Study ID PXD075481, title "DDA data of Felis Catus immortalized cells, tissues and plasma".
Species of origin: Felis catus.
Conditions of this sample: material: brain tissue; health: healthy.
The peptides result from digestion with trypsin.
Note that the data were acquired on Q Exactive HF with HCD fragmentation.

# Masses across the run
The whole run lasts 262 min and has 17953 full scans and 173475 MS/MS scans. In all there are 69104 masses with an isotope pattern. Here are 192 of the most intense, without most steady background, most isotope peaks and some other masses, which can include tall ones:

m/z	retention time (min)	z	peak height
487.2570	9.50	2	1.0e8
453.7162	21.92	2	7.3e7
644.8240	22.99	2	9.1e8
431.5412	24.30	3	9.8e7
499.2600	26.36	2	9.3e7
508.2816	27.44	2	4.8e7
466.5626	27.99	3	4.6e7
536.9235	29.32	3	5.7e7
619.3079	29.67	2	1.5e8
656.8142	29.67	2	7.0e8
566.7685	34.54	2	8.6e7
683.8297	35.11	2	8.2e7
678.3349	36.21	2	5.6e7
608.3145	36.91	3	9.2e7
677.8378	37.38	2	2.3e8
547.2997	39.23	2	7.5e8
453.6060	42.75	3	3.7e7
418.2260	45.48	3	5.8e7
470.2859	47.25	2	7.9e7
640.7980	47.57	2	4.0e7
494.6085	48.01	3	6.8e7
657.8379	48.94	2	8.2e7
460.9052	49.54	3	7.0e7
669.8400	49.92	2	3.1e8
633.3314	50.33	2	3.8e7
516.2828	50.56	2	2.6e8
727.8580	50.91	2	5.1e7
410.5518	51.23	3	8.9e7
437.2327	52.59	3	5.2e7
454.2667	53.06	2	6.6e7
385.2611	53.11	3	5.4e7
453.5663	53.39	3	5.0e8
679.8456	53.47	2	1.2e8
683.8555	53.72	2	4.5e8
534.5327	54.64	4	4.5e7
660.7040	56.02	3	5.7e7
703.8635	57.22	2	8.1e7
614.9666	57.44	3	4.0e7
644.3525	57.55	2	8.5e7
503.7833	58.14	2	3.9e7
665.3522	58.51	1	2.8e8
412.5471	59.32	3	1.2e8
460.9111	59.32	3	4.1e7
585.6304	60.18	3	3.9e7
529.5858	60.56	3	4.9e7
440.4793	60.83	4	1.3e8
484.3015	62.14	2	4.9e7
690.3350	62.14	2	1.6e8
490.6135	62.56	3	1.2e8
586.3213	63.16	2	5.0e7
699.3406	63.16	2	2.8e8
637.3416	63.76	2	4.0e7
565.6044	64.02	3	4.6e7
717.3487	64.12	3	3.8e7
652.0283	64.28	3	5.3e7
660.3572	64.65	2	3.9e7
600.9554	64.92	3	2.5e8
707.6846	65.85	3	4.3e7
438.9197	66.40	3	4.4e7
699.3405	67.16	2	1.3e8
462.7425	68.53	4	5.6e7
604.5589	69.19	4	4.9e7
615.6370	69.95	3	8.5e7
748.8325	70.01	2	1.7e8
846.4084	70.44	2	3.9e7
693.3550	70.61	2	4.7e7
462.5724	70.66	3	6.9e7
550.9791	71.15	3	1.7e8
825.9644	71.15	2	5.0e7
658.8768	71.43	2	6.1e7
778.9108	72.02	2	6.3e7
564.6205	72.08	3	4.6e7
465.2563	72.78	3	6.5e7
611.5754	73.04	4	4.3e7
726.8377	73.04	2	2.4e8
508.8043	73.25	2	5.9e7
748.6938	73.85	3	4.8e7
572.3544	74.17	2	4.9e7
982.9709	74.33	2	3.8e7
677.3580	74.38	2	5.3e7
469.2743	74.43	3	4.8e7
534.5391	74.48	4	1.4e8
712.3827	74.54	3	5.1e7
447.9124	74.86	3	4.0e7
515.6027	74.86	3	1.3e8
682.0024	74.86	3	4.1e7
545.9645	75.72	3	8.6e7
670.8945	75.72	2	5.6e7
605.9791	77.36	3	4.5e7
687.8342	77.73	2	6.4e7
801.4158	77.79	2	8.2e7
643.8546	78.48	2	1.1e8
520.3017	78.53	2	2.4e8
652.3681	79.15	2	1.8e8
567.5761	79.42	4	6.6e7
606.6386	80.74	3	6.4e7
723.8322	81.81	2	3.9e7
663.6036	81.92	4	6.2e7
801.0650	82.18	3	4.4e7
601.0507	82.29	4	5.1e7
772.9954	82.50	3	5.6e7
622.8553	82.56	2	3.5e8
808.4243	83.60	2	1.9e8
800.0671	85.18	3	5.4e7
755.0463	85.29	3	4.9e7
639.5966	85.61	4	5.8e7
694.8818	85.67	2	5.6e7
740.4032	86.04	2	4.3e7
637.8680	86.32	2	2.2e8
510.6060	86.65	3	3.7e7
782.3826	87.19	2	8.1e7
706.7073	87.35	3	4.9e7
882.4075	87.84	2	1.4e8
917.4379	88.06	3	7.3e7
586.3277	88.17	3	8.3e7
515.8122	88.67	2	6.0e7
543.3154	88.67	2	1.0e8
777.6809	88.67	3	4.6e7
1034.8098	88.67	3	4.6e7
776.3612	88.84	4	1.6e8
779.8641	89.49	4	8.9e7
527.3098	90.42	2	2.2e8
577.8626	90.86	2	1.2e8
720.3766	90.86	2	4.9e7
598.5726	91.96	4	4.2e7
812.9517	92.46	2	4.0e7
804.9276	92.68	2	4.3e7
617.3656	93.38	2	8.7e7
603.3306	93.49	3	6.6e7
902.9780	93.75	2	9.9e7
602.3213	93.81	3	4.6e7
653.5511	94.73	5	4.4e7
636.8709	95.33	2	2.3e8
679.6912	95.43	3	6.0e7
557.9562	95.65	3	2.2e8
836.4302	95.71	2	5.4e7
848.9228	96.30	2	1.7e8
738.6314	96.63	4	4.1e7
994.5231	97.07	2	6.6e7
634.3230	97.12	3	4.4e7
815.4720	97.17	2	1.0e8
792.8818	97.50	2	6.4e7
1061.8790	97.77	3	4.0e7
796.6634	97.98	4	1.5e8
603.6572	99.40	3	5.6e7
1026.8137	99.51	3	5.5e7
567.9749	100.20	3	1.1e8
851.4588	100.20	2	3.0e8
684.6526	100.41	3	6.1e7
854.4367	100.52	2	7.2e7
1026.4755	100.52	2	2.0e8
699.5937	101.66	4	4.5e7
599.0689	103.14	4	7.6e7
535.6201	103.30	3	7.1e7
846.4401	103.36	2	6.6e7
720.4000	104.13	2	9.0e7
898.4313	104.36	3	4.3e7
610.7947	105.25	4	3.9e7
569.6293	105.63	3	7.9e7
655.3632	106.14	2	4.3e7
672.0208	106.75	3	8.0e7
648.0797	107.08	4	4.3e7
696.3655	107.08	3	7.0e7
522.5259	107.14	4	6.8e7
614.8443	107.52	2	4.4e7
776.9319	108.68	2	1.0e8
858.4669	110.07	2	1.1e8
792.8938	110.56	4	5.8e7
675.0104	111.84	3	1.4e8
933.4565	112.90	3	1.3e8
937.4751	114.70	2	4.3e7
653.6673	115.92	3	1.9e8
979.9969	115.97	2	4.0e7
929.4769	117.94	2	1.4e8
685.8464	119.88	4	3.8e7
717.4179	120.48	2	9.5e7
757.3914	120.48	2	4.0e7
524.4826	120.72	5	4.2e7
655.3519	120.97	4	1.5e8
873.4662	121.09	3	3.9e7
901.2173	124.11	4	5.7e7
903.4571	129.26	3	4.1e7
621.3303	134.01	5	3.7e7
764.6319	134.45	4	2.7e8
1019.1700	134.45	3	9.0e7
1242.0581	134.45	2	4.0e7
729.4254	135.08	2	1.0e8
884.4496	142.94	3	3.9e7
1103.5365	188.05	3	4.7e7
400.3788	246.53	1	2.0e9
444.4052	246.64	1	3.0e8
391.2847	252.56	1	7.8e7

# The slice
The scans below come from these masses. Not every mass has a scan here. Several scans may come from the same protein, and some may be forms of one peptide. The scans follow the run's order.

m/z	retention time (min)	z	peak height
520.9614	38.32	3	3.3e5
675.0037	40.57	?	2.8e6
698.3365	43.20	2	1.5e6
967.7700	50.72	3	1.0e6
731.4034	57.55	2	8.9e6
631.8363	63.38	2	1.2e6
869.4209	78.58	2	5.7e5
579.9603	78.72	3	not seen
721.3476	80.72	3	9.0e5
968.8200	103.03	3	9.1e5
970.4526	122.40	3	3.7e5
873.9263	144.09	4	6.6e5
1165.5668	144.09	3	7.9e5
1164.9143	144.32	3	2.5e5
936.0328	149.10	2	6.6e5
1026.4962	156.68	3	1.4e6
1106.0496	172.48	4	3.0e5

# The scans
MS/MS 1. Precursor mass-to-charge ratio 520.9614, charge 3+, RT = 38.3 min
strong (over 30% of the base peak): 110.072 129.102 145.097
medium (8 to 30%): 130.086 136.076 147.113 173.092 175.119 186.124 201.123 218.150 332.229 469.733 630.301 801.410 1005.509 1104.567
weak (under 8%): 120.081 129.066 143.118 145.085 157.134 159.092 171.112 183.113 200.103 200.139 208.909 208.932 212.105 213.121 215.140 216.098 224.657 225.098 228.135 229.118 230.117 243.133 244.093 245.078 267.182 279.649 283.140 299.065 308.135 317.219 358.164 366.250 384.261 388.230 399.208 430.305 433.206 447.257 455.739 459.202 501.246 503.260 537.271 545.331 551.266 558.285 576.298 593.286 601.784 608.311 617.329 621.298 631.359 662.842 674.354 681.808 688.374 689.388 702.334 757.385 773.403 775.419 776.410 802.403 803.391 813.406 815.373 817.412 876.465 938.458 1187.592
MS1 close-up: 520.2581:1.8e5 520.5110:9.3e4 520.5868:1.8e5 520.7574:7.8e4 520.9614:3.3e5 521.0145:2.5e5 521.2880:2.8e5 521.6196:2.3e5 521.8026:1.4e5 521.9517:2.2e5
Ion assignments:
y1 +K: 147.113
y2 +A: 218.150
y3 +V: 317.219
y4 +L: 430.305
y5 +D: 545.331
y7 +TE: 775.419
y8 +T: 876.465
y9 +E: 1005.509
y9^2: 503.260
b2 +TA: 173.092
b3 +G: 230.117
y1-H2O: 129.102
y1-NH3: 130.086
y2-H2O: 200.139
y2-NH3: 201.123
b3-H2O: 212.105
a2: 145.097
int(AGV): 228.135
int(EDL): 358.164
int(GVKV): 384.261
Best match: TAGVKVETTEDLVAK, very high, 99%
Source protein: Electron transfer flavoprotein subunit beta (Etfb, M3VZA6)

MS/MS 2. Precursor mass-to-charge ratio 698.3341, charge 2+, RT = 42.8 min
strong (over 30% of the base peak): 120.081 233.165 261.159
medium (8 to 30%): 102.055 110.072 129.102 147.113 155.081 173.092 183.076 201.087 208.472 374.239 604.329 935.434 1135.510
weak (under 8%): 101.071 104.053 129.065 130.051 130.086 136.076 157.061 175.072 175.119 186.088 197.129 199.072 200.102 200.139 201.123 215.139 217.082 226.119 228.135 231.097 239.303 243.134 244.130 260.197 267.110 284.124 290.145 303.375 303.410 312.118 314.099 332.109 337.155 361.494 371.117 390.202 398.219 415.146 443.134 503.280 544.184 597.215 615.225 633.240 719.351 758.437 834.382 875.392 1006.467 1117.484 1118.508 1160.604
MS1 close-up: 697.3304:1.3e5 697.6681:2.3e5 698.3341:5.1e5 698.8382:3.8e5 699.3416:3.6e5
Ion assignments:
y1 +K: 147.113
y3 +LN: 374.239
y4 +E: 503.280
y5 +T: 604.329
y6 +D: 719.351
y7 +D: 834.382
y8 +T: 935.434
y9 +A: 1006.467
b2 +FL: 261.159
b3 +E: 390.202
b10: 1135.510
y1-H2O: 129.102
y1-NH3: 130.086
y2-NH3: 244.130
a2: 233.165
int(AT-H2O): 155.081
int(AT): 173.092
int(EA-H2O): 183.076
int(TD-H2O): 199.072
int(LN-CO): 200.139
int(EA): 201.087
int(LE-CO): 215.139
int(TD): 217.082
int(LN): 228.135
int(TE): 231.097
int(LE): 243.134
int(TDD-H2O): 314.099
int(TDD): 332.109
immonium E: 102.055
immonium F: 120.081
Best match: FLEATDDTELNK, very high, 99%
Source protein: Septin 4 (A0ABI7ZRM9)

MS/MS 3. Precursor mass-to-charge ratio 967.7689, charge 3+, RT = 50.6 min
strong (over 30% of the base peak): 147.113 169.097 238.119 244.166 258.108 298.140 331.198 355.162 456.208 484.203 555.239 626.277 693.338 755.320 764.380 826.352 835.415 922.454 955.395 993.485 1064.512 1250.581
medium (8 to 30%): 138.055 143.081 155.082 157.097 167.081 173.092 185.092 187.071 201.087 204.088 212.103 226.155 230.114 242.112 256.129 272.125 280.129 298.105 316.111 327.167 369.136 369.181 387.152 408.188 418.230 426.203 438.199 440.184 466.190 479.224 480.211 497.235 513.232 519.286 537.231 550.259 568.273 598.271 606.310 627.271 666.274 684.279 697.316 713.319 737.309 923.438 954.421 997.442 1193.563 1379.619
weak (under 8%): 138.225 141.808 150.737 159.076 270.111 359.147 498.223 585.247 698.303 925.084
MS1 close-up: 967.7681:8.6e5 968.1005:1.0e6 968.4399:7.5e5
Ion assignments:
y1 +K: 147.113
y2 +P: 244.166
y3 +S: 331.198
y4 +S: 418.230
y5 +T: 519.286
y6 +S: 606.310
y7 +S: 693.338
y8 +A: 764.380
y9 +A: 835.415
y10 +S: 922.454
y11 +A: 993.485
y12 +A: 1064.512
y13 +E: 1193.563
y14 +G: 1250.581
y15 +E: 1379.619
b2 +EA: 201.087
b3 +P: 298.140
b4 +A: 369.181
b5 +E: 498.223
b6 +G: 555.239
b7 +E: 684.279
b8 +A: 755.320
b9 +A: 826.352
b10 +E: 955.395
y2-H2O: 226.155
y3-H2O^2: 157.097
b3-H2O: 280.129
b5-H2O: 480.211
b6-H2O: 537.231
b7-H2O: 666.274
b8-H2O: 737.309
a2: 173.092
int(AA): 143.081
int(PG): 155.082
int(SA): 159.076
int(SP-H2O): 167.081
int(AP): 169.097
int(SP): 185.092
int(EG): 187.071
int(SAA-H2O): 212.103
int(SAA): 230.114
int(PSA-H2O): 238.119
int(PGS): 242.112
int(PSA): 256.129
int(AEG): 258.108
int(EAA): 272.125
int(EGE-H2O): 298.105
int(EGE): 316.111
int(PSAA): 327.167
int(PAEG): 355.162
int(AEGE): 387.152
int(PSAAE): 456.208
int(PAEGE): 484.203
int(PGSPSA): 497.235
int(PSAAEG): 513.232
Best match: EAPAEGEAAEPGSPSAAEGEAASAASSTSSPK, very high, 99%
Source protein: Myristoylated alanine-rich C-kinase substrate (MARCKS, A0ABI7XDR7)

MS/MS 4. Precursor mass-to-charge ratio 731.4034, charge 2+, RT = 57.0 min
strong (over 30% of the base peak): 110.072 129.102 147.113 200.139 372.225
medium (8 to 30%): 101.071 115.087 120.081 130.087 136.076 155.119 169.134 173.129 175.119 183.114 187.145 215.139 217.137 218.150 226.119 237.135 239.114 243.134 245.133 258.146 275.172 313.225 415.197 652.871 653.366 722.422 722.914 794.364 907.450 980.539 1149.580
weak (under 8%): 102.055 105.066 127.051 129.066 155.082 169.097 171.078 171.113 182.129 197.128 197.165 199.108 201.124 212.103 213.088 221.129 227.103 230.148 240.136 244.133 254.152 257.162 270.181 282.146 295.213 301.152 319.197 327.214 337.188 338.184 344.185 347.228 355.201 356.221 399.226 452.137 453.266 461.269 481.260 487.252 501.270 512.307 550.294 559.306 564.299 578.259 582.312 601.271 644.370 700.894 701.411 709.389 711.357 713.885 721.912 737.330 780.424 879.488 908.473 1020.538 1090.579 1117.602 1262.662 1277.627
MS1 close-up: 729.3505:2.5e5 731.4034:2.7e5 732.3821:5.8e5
Ion assignments:
y1 +K: 147.113
y2 +Q: 275.172
y3 +P: 372.225
y4 +D: 487.252
y7 +GSY: 794.364
y8 +L: 907.450
y9 +L: 1020.538
y10 +E: 1149.580
y11 +I: 1262.662
b2 +AK: 200.139
b3 +I: 313.225
b10: 1090.579
y1-H2O: 129.102
y1-NH3: 130.087
y2-H2O: 257.162
y2-NH3: 258.146
y3-NH3: 355.201
b2-H2O: 182.129
b2-NH3: 183.114
b3-H2O: 295.213
int(IEL): 356.221
immonium Q: 101.071
immonium E: 102.055
immonium Y: 136.076
Best match: AKIELLGSYDPQK, very high, 99%
Source protein: Low molecular weight phosphotyrosine protein phosphatase (A0ABI7VTE2)

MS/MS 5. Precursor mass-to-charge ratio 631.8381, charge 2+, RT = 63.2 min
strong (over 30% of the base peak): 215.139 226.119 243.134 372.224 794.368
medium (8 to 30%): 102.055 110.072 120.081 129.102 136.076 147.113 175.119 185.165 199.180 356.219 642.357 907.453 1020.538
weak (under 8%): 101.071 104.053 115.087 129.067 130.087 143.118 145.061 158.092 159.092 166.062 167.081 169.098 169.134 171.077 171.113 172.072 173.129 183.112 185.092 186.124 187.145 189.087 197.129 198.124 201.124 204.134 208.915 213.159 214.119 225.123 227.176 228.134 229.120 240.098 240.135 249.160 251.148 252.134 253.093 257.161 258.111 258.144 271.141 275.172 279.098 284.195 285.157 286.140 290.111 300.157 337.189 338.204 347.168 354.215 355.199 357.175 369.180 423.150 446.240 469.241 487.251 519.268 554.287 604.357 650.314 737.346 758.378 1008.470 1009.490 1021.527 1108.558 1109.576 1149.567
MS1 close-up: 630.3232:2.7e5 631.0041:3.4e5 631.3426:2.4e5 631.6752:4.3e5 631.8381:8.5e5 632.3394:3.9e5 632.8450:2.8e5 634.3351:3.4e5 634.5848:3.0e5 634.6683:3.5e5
Compared with scan 4, this peptide measures about 199.13 Da lighter. Recurring here: scan 4's y1, y2, y3, y4, y7, y8 and y9.
Ion assignments:
y1 +K: 147.113
y2 +Q: 275.172
y3 +P: 372.224
y4 +D: 487.251
y5 +Y: 650.314
y6 +S: 737.346
y6^2: 369.180
y7 +G: 794.368
y8 +L: 907.453
y9 +L: 1020.538
b2 +IE: 243.134
b3 +L: 356.219
y1-H2O: 129.102
y1-NH3: 130.087
y2-H2O: 257.161
y2-NH3: 258.144
y3-H2O: 354.215
y3-NH3: 355.199
y4-H2O: 469.241
b2-H2O: 225.123
b3-H2O: 338.204
a2: 215.139
int(LG-CO): 143.118
int(GS): 145.061
int(LG): 171.113
int(PQ-CO): 198.124
int(LL-CO): 199.180
int(PQ): 226.119
int(LL): 227.176
int(YD): 279.098
int(LLG): 284.195
int(GSYD): 423.150
immonium Q: 101.071
immonium E: 102.055
immonium Y: 136.076
Best match: IELLGSYDPQK, very high, 99%
Source protein: Low molecular weight phosphotyrosine protein phosphatase (A0ABI7VTE2)

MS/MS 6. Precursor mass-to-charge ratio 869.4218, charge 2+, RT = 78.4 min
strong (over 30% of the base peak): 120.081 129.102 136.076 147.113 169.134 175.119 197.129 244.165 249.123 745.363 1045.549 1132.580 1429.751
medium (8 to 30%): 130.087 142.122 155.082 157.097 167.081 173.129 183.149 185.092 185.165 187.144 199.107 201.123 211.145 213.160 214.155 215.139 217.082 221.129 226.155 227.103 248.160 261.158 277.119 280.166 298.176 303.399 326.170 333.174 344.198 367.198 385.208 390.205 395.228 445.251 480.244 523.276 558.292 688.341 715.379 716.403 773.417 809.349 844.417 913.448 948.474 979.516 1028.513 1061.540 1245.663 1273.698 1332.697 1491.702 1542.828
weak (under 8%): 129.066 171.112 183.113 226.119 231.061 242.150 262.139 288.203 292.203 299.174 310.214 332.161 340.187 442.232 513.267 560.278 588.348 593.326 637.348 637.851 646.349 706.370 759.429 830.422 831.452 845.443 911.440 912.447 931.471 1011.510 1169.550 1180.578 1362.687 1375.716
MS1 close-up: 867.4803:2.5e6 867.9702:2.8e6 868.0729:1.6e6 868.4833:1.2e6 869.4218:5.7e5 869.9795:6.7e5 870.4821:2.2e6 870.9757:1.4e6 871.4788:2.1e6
Ion assignments:
y1 +K: 147.113
y2 +T: 248.160
y3 +F: 395.228
y4 +Y: 558.292
y9: 1169.550
b2 +KP: 226.155
b10: 1180.578
y1-H2O: 129.102
y1-NH3: 130.087
immonium F: 120.081
immonium Y: 136.076
Best match: KPLETLYGYDYFTK, high, 90%
Source protein: AB hydrolase-1 domain-containing protein (BPHL, A0ABI7ZMW6)
Likely co-fragmented peptide: VPLPSLSPTMQAGTIAR (2+), giving y1 175.119, b2 197.129, b3 310.214, y6 588.348, y7 716.403, y10 1045.549, y11 1132.580, y12 1245.663, y13 1332.697, y14 1429.751, y15 1542.828

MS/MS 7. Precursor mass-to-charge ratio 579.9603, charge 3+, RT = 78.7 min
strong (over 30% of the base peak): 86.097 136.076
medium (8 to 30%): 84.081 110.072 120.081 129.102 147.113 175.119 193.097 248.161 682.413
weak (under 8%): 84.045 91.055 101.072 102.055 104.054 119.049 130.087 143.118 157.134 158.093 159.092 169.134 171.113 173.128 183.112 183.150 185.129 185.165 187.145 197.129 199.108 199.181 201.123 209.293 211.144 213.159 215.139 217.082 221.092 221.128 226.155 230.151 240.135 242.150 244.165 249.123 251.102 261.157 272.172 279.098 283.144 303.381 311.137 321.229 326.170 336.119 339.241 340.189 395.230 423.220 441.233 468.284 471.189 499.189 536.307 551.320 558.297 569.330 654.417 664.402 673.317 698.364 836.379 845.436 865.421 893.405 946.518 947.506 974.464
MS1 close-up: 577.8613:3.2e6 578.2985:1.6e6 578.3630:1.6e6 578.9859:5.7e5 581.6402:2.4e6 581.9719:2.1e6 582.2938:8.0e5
Same neutral mass as scan 6, at another charge and at about the same time. Shared peaks include scan 6's b2, y1, y2, y3 and y4.
Ion assignments:
y1 +K: 147.113
y2 +T: 248.161
y3 +F: 395.230
y4 +Y: 558.297
y5 +D: 673.317
y6 +Y: 836.379
y7 +G: 893.405
b2 +KP: 226.155
b3 +L: 339.241
b4 +E: 468.284
b5 +T: 569.330
b6 +L: 682.413
y1-H2O: 129.102
y1-NH3: 130.087
y2-H2O: 230.151
b3-H2O: 321.229
b5-H2O: 551.320
b6-H2O: 664.402
a6: 654.417
int(PL-CO): 183.150
int(TL-CO): 187.145
int(YG-CO): 193.097
int(TL-H2O): 197.129
int(PL): 211.144
int(TL): 215.139
int(YG): 221.092
int(FT-CO): 221.128
int(FT): 249.123
int(YD-CO): 251.102
int(YD): 279.098
int(YF-CO): 283.144
int(YF): 311.137
int(GYD): 336.119
int(PLE): 340.189
int(PLET): 441.233
immonium E-H2O: 84.045
immonium K-NH3: 84.081
immonium L/I: 86.097
immonium E: 102.055
immonium F: 120.081
immonium Y: 136.076
Best match: KPLETLYGYDYFTK, very high, 99%
Source protein: AB hydrolase-1 domain-containing protein (BPHL, A0ABI7ZMW6)

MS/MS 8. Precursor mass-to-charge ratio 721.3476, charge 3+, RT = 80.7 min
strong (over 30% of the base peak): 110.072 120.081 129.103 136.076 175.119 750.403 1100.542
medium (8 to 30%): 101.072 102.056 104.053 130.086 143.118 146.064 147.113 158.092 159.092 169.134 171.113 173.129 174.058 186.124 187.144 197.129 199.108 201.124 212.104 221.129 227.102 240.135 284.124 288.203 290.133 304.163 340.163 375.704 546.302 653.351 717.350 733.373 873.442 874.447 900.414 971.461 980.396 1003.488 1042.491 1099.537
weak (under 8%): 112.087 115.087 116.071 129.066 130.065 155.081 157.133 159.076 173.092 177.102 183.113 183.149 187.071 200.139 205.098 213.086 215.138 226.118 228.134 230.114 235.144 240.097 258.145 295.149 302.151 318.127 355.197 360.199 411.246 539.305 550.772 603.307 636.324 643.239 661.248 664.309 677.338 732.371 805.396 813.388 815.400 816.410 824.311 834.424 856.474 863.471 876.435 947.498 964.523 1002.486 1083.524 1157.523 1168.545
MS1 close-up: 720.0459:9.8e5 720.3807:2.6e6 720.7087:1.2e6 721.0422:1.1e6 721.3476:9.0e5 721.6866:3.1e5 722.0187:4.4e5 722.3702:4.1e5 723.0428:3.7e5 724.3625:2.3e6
Ion assignments:
y1 +R: 175.119
y3 +VH: 411.246
y4 +Q: 539.305
y5 +N: 653.351
y6 +P: 750.403
y6^2: 375.704
y7 +L: 863.471
y8 +T: 964.523
b1 +[+42.0106]-M: 174.058
b5: 661.248
b6 +Y: 824.311
b8 +VG: 980.396
y1-NH3: 158.092
y2-NH3: 295.149
y5-NH3: 636.324
y6-NH3: 733.373
y8-NH3: 947.498
b5-H2O: 643.239
a1: 146.064
int(VGF): 304.163
int(PNQ): 340.163
immonium Q: 101.072
immonium E: 102.056
immonium M: 104.053
immonium H: 110.072
immonium R-NH3: 112.087
immonium F: 120.081
immonium Y: 136.076
Best match: [+42.0106]-MDDKEYVGFATLPNQVHR, very high, 99%
Source protein: a variant or close relative of Septin 4 (A0ABI7ZRM9)

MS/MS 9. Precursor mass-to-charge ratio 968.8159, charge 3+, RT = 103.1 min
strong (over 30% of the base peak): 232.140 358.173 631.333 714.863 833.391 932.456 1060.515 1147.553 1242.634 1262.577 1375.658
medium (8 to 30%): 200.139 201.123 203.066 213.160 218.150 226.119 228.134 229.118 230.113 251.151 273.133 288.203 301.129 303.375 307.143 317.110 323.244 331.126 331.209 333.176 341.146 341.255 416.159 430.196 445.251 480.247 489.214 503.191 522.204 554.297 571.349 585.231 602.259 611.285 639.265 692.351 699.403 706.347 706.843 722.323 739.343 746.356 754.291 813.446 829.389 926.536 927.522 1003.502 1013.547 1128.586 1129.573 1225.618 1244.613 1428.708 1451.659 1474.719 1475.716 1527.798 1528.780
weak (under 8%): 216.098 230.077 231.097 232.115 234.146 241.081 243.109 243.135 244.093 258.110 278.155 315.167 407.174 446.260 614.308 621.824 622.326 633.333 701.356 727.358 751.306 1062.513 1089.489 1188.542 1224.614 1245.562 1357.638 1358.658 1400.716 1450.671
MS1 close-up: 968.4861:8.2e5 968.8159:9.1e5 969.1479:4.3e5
Ion assignments:
y2 +GR: 232.140
y3 +V: 331.209
y4 +N: 445.251
y5 +W: 631.333
y6 +D: 746.356
y7 +S: 833.391
y8 +V: 932.456
y9 +A: 1003.502
y10 +G: 1060.515
y11 +S: 1147.553
y12 +D: 1262.577
y13 +I: 1375.658
y14 +V: 1474.719
b3 +KLV: 341.255
b5 +TE: 571.349
b6 +Q: 699.403
b7 +N: 813.446
b8 +L: 926.536
b9 +S: 1013.547
b10 +D: 1128.586
b11 +N: 1242.634
b11^2: 621.824
b12 +W: 1428.708
b12^2: 714.863
b13 +V: 1527.798
y5-NH3: 614.308
y12-NH3: 1245.562
y13-H2O: 1357.638
y13-NH3: 1358.658
b3-H2O: 323.244
b11-H2O: 1224.614
b11-NH3: 1225.618
b12-NH3^2: 706.347
a12: 1400.716
int(NL-CO): 200.139
int(VT): 201.123
int(SD): 203.066
int(LV): 213.160
int(SGA): 216.098
int(NL): 228.134
int(ID): 229.118
int(DN): 230.077
int(EQ-CO): 230.113
int(TE): 231.097
int(QN): 243.109
int(EQ): 258.110
int(NW-CO): 273.133
int(NW): 301.129
int(NLS): 315.167
int(SDN): 317.110
int(DSGA): 331.126
int(DNW): 416.159
int(NLSD): 430.196
int(SDNW): 503.191
b11^2 13C: 622.326
b12-NH3^2 13C: 706.843
y14 13C: 1475.716
Best match: KLVTEQNLSDNWVIDSGAVSDWNVGR selected as M+2, very high, 99%
Source protein: Low molecular weight phosphotyrosine protein phosphatase (A0ABI7VTE2)

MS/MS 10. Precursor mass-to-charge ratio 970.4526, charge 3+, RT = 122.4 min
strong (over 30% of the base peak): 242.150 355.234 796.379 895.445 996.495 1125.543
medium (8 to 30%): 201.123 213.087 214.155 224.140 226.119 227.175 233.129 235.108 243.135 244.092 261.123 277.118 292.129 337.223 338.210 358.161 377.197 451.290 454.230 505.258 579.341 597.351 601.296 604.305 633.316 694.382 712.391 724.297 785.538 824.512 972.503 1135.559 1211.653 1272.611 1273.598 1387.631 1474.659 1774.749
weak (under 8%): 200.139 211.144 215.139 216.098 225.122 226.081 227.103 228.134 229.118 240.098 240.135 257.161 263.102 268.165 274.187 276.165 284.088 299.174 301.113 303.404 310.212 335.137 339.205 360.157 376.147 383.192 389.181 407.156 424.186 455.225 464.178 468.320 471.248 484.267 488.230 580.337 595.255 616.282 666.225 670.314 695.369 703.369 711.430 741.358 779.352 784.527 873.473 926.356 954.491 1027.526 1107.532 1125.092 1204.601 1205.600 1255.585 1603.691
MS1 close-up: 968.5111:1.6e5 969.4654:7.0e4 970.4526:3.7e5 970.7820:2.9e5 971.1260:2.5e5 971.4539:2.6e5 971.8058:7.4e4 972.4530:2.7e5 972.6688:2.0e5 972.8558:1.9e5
Ion assignments:
y2 +VR: 274.187
y3 +C: 377.197
y4 +Q: 505.258
y5 +Q: 633.316
y6 +Y: 796.379
y7 +V: 895.445
y8 +T: 996.495
y9 +E: 1125.543
y10 +F: 1272.611
y11 +D: 1387.631
y12 +S: 1474.659
y13 +E: 1603.691
y15 +GN: 1774.749
b2 +QL: 242.150
b3 +I: 355.234
b4 +I: 468.320
b5 +E: 597.351
b6 +D: 712.391
b8 +PY: 972.503
b9 +Y: 1135.559
y2-NH3: 257.161
y4-NH3: 488.230
y5-NH3: 616.282
y6-NH3: 779.352
y9-H2O: 1107.532
y10-NH3: 1255.585
b2-H2O: 224.140
b2-NH3: 225.122
b3-H2O: 337.223
b3-NH3: 338.210
b4-NH3: 451.290
b5-H2O: 579.341
b5-NH3: 580.337
b6-H2O: 694.382
b6-NH3: 695.369
b8-H2O: 954.491
a2: 214.155
int(TV): 201.123
int(DP): 213.087
int(IE-CO): 215.139
int(NE-CO): 216.098
int(NE-H2O): 226.081
int(LI): 227.175
int(PY-CO): 233.129
int(DF-CO): 235.108
int(IE): 243.135
int(NE): 244.092
int(PY): 261.123
int(DF): 263.102
int(FE): 277.118
int(YQ): 292.129
int(GNE): 301.113
int(YGN): 335.137
int(IED): 358.161
int(DPY): 376.147
int(PYY): 424.186
int(YGNE): 464.178
int(IIED): 471.248
int(PYYGN): 595.255
int(PYYGNE): 724.297
Best match: QLIIEDPYYGNESDFETVYQQCVR, very high, 99%
Source protein: Low molecular weight phosphotyrosine protein phosphatase (A0ABI7VTE2)

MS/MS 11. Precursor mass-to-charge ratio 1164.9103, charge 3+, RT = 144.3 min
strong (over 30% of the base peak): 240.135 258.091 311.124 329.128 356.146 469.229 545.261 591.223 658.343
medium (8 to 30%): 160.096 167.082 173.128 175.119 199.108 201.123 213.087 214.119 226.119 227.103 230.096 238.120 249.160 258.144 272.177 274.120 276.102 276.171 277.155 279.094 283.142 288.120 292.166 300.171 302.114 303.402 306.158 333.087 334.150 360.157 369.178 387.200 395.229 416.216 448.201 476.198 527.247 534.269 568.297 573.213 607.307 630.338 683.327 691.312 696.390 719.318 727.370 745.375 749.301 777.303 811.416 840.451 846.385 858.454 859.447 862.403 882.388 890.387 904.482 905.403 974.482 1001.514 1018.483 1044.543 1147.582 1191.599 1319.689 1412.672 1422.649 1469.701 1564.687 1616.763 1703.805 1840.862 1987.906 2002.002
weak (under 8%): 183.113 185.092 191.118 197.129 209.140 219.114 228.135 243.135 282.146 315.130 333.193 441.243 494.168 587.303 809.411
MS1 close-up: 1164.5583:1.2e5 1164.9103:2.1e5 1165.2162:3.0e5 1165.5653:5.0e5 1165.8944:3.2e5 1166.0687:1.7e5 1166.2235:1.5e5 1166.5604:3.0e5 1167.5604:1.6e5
Ion assignments:
y2 +YE: 311.124
b3 +SAE: 288.120
b4 +K: 416.216
b5 +E: 545.261
b6 +I: 658.343
b7 +S: 745.375
b8 +L: 858.454
b9 +W: 1044.543
b10 +F: 1191.599
b11 +K: 1319.689
b17: 2002.002
b17^2: 1001.514
b5-H2O: 527.247
b7-H2O: 727.370
b8-H2O: 840.451
b10-H2O^2: 587.303
int(PC[+57.0215]A): 329.128
int(PEE): 356.146
int(SLW): 387.200
int(PEEL): 469.229
int(PC[+57.0215]AF): 476.198
int(C[+57.0215]AFD): 494.168
int(SLWF): 534.269
int(PEELV): 568.297
int(PC[+57.0215]AFD): 591.223
int(PEELVD): 683.327
int(PC[+57.0215]AFDW): 777.303
Best match: SAEKEISLWFKPEELVDYKPC[+57.0215]AFDWIYE, high, 90%
Source protein: Nucleoside diphosphate kinase (NME2, A0ABI7Y4P9)

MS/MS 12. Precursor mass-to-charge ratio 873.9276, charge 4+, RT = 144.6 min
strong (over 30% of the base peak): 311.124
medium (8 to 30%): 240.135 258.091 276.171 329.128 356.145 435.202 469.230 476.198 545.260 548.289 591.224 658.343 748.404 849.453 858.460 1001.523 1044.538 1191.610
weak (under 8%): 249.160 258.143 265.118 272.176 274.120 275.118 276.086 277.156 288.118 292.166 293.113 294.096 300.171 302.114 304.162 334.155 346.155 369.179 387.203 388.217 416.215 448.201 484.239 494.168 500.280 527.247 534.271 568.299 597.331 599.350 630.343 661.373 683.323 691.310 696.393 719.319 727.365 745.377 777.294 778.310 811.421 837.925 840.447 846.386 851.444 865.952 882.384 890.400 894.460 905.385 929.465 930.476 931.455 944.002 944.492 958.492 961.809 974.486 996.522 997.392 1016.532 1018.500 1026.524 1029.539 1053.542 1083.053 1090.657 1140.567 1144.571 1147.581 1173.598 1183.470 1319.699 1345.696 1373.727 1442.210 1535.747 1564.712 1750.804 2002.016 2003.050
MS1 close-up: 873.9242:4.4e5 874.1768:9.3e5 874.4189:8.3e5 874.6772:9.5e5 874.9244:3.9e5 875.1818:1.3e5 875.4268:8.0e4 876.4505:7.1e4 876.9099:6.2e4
Same neutral mass as scan 11, in a different charge state and at about the same time. The peaks in common include scan 11's b7, b8, b9, b10, b11, b17, b17^2 and y2.
Ion assignments:
y2 +YE: 311.124
b3 +SAE: 288.118
b4 +K: 416.215
b5 +E: 545.260
b6 +I: 658.343
b7 +S: 745.377
b8 +L: 858.460
b9 +W: 1044.538
b10 +F: 1191.610
b11 +K: 1319.699
b14^2 +PEE: 837.925
b15^2 +L: 894.460
b16^2 +V: 944.002
b17 +D: 2002.016
b17^2: 1001.523
b18^2 +Y: 1083.053
b24^2: 1442.210
b24^3: 961.809
y2-H2O: 293.113
b5-H2O: 527.247
b7-H2O: 727.365
b8-H2O: 840.447
b9-H2O: 1026.524
b10-H2O: 1173.598
int(PC[+57.0215]A): 329.128
int(PEE): 356.145
int(SLW): 387.203
int(PEEL): 469.230
int(PC[+57.0215]AF): 476.198
int(KPEE): 484.239
int(SLWF): 534.271
int(PEELV): 568.299
int(PC[+57.0215]AFD): 591.224
int(PEELVD): 683.323
Best match: SAEKEISLWFKPEELVDYKPC[+57.0215]AFDWIYE, very high, 99%
Source protein: Nucleoside diphosphate kinase (NME2, A0ABI7Y4P9)

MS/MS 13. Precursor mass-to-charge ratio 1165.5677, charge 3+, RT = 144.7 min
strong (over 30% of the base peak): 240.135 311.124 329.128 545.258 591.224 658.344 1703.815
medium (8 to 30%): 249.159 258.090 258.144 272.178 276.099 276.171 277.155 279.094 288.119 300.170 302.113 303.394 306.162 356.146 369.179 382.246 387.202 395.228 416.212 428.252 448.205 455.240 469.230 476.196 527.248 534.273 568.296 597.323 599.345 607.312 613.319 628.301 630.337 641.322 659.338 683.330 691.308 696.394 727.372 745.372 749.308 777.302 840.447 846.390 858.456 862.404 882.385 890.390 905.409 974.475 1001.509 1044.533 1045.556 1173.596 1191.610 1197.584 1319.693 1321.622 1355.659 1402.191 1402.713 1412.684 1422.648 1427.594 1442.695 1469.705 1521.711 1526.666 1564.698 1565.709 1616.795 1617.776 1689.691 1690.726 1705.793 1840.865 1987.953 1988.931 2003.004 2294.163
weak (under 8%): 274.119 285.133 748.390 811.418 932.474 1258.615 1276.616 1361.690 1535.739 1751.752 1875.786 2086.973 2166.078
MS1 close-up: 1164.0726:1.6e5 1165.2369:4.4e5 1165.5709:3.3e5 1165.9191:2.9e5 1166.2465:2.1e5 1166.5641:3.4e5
Ion assignments:
y2 +YE: 311.124
b3 +SAE: 288.119
b4 +K: 416.212
b5 +E: 545.258
b6 +I: 658.344
b7 +S: 745.372
b8 +L: 858.456
b9 +W: 1044.533
b10 +F: 1191.610
b11 +K: 1319.693
b17^2: 1001.509
b5-H2O: 527.248
b6-NH3: 641.322
b8-H2O: 840.447
b10-H2O: 1173.596
int(PC[+57.0215]A): 329.128
int(PEE): 356.146
int(SLW): 387.202
int(PEEL): 469.230
int(PC[+57.0215]AF): 476.196
int(SLWF): 534.273
int(PEELV): 568.296
int(PC[+57.0215]AFD): 591.224
int(PC[+57.0215]AFDW): 777.302
Best match: SAEKEISLWFKPEELVDYKPC[+57.0215]AFDWIYE selected as M+2, high, 90%
Source protein: Nucleoside diphosphate kinase (NME2, A0ABI7Y4P9)

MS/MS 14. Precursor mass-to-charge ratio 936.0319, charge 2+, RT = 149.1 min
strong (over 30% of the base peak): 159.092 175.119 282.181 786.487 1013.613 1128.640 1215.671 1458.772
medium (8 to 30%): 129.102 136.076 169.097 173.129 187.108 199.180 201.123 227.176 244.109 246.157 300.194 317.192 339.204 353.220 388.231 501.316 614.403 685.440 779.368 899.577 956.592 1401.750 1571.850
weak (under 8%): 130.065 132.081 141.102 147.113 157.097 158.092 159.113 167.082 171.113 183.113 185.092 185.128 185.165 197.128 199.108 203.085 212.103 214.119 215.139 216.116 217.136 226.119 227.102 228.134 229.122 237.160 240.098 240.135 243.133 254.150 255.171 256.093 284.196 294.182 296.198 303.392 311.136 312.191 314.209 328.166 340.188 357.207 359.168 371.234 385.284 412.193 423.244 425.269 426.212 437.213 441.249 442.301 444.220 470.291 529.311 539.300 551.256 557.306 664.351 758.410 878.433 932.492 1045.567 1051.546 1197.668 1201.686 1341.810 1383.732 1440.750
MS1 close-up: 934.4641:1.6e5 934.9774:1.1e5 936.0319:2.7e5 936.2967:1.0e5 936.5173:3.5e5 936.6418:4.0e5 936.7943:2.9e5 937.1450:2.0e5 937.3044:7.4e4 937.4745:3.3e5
Ion assignments:
y1 +R: 175.119
y2 +A: 246.157
y3 +A: 317.192
y4 +A: 388.231
y5 +I: 501.316
y6 +L: 614.403
y7 +A: 685.440
y8 +T: 786.487
y9 +I: 899.577
y10 +G: 956.592
y11 +G: 1013.613
y12 +D: 1128.640
y13 +S: 1215.671
y14 +W: 1401.750
y15 +G: 1458.772
y16 +L: 1571.850
b2 +VS: 187.108
b3 +L: 300.194
y1-NH3: 158.092
y13-H2O: 1197.668
y14-H2O: 1383.732
y15-H2O: 1440.750
b2-H2O: 169.097
b3-H2O: 282.181
a2: 159.113
int(LG): 171.113
int(SL-CO): 173.129
int(SL-H2O): 183.113
int(AL): 185.128
int(IT-H2O): 197.128
int(LL-CO): 199.180
int(SL): 201.123
int(AAA): 214.119
int(IT): 215.139
int(LL): 227.176
int(GGI): 228.134
int(GW): 244.109
int(LLG): 284.196
int(SLL-H2O): 296.198
int(SLL): 314.209
immonium W: 159.092
Best match: VSLLGWSDGGITALIAAAR, very high, 99%
Source protein: AB hydrolase-1 domain-containing protein (BPHL, A0ABI7ZMW6)

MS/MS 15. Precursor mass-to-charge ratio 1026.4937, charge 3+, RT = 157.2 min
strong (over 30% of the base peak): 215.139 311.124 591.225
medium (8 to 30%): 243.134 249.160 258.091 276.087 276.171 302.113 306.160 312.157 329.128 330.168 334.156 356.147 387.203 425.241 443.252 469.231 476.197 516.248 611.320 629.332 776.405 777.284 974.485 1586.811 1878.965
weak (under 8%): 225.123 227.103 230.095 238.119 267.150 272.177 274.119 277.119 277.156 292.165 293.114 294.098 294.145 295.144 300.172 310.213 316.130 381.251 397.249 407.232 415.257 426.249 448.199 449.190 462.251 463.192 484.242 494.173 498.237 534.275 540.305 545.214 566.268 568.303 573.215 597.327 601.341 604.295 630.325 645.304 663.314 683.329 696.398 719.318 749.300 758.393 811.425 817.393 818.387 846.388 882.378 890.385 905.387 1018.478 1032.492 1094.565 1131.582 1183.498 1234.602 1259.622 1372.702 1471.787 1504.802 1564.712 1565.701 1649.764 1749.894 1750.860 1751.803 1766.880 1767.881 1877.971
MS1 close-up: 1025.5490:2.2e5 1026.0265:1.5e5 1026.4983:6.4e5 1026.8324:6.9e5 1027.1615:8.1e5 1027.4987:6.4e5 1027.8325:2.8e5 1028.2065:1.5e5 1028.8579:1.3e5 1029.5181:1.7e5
Relative to scan 12, the neutral mass is about 415.22 Da lighter. Shared peaks include that scan's y2. Shifted by that mass, divided by the ion's charge: scan 12's b10 to 776.405 (b6 here), b14^2 to 630.325 (b10^2 here), b17 to 1586.811 (b13 here), b24^2 to 1234.602 (b20^2 here).
Ion assignments:
y2 +YE: 311.124
b2 +EI: 243.134
b3 +S: 330.168
b4 +L: 443.252
b5 +W: 629.332
b6 +F: 776.405
b10: 1259.622
b10^2: 630.325
b11 +L: 1372.702
b12 +V: 1471.787
b13 +D: 1586.811
b14 +Y: 1749.894
b15 +K: 1877.971
b20^2: 1234.602
y2-H2O: 293.114
b2-H2O: 225.123
b3-H2O: 312.157
b4-H2O: 425.241
b5-H2O: 611.320
b6-H2O: 758.393
a2: 215.139
a4: 415.257
int(PC[+57.0215]A): 329.128
int(PEE): 356.147
int(SLW): 387.203
int(WFK): 462.251
int(PEEL): 469.231
int(PC[+57.0215]AF): 476.197
int(KPEE): 484.242
int(C[+57.0215]AFD): 494.173
int(SLWF): 534.275
int(PEELV): 568.303
int(PC[+57.0215]AFD): 591.225
int(PEELVD): 683.329
b15 13C: 1878.965
Best match: EISLWFKPEELVDYKPC[+57.0215]AFDWIYE, very high, 99%
Source protein: Nucleoside diphosphate kinase (NME2, A0ABI7Y4P9)

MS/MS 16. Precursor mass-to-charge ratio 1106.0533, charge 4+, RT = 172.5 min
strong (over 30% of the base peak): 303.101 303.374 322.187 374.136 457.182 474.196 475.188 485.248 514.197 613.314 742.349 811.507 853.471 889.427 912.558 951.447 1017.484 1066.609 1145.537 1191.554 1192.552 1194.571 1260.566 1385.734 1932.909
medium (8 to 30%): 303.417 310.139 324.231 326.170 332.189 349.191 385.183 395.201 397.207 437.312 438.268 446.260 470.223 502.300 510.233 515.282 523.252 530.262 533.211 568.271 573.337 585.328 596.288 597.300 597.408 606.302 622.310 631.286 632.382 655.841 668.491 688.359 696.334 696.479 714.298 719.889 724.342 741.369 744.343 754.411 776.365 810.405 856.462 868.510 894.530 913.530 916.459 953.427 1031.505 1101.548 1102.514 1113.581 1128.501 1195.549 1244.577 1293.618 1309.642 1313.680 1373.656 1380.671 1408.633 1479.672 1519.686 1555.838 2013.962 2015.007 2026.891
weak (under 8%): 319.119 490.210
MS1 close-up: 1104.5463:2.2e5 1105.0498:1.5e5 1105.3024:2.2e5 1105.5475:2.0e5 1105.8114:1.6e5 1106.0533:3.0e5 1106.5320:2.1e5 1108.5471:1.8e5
Ion assignments:
y2 +FR: 322.187
y3 +Y: 485.248
y4 +Q: 613.314
y5 +E: 742.349
y6 +F: 889.427
y7 +Q: 1017.484
y8 +Q: 1145.537
y9 +D: 1260.566
y10 +I: 1373.656
y15: 1932.909
b5: 597.408
b6 +V: 696.479
b7 +D: 811.507
b8 +T: 912.558
b10 +PG: 1066.609
b13 +FGD: 1385.734
b15 +AV: 1555.838
y4-NH3: 596.288
y5-H2O: 724.342
y8-NH3: 1128.501
y11-NH3: 1519.686
y18-NH3^2: 1195.549
b8-H2O: 894.530
b14-H2O^2: 719.889
precursor-NH3^4: 1101.548
int(PVAE): 397.207
int(PGFGD): 474.196
Best match: LRLTIVDTPGFGDAVNNTEC[+57.0215]WKPVAEYIDQQFEQYFR selected as M+1, low, 50%; LRLTIVDTPGFGDAVNN[+0.9840]TEC[+57.0215]WKPVAEYIDQQFEQYFR, very low, 20%; LRLTIVDTPGFGDAVN[+0.9840]NTEC[+57.0215]WKPVAEYIDQQFEQYFR, very low, 20%
Source protein: Septin 4 (A0ABI7ZRM9)

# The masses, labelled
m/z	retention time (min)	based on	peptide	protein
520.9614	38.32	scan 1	TAGVKVETTEDLVAK	Etfb
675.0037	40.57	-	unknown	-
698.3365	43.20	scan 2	FLEATDDTELNK	Septin 4 (A0ABI7ZRM9)
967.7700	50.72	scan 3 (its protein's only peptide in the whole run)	EAPAEGEAAEPGSPSAAEGEAASAASSTSSPK	MARCKS (rests on one peptide)
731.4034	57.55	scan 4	AKIELLGSYDPQK	Low molecular weight phosphotyrosine protein phosphatase (A0ABI7VTE2)
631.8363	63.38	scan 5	IELLGSYDPQK	Low molecular weight phosphotyrosine protein phosphatase (A0ABI7VTE2)
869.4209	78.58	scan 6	KPLETLYGYDYFTK	BPHL
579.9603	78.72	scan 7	KPLETLYGYDYFTK	BPHL
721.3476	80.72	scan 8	[+42.0106]-MDDKEYVGFATLPNQVHR	a variant or close relative of Septin 4 (A0ABI7ZRM9)
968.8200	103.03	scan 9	KLVTEQNLSDNWVIDSGAVSDWNVGR selected as M+2	Low molecular weight phosphotyrosine protein phosphatase (A0ABI7VTE2)
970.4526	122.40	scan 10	QLIIEDPYYGNESDFETVYQQCVR	Low molecular weight phosphotyrosine protein phosphatase (A0ABI7VTE2)
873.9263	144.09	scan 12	SAEKEISLWFKPEELVDYKPC[+57.0215]AFDWIYE	NME2
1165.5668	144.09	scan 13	SAEKEISLWFKPEELVDYKPC[+57.0215]AFDWIYE selected as M+2	NME2
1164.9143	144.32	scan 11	SAEKEISLWFKPEELVDYKPC[+57.0215]AFDWIYE	NME2
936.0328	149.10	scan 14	VSLLGWSDGGITALIAAAR	BPHL
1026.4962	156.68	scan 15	EISLWFKPEELVDYKPC[+57.0215]AFDWIYE	NME2
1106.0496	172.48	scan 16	LRLTIVDTPGFGDAVNNTEC[+57.0215]WKPVAEYIDQQFEQYFR selected as M+1 (uncertain)	Septin 4 (A0ABI7ZRM9)

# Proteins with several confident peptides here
- Scans 2, 8 and 16: 3 peptides of Septin 4 (A0ABI7ZRM9) or of its close relatives.
- Scans 4, 5, 9 and 10: 4 peptides of Low molecular weight phosphotyrosine protein phosphatase (A0ABI7VTE2). These scans cover residues 155-180 and 238-274 of its 284 residues.
- Scans 6, 7 and 14: 2 peptides of AB hydrolase-1 domain-containing protein (BPHL, A0ABI7ZMW6). These scans cover residues 133-151 and 191-204 of its 291 residues.
- Scans 11, 12, 13 and 15: 2 peptides of Nucleoside diphosphate kinase (NME2, A0ABI7Y4P9). These scans cover residues 125-152 of its 152 residues.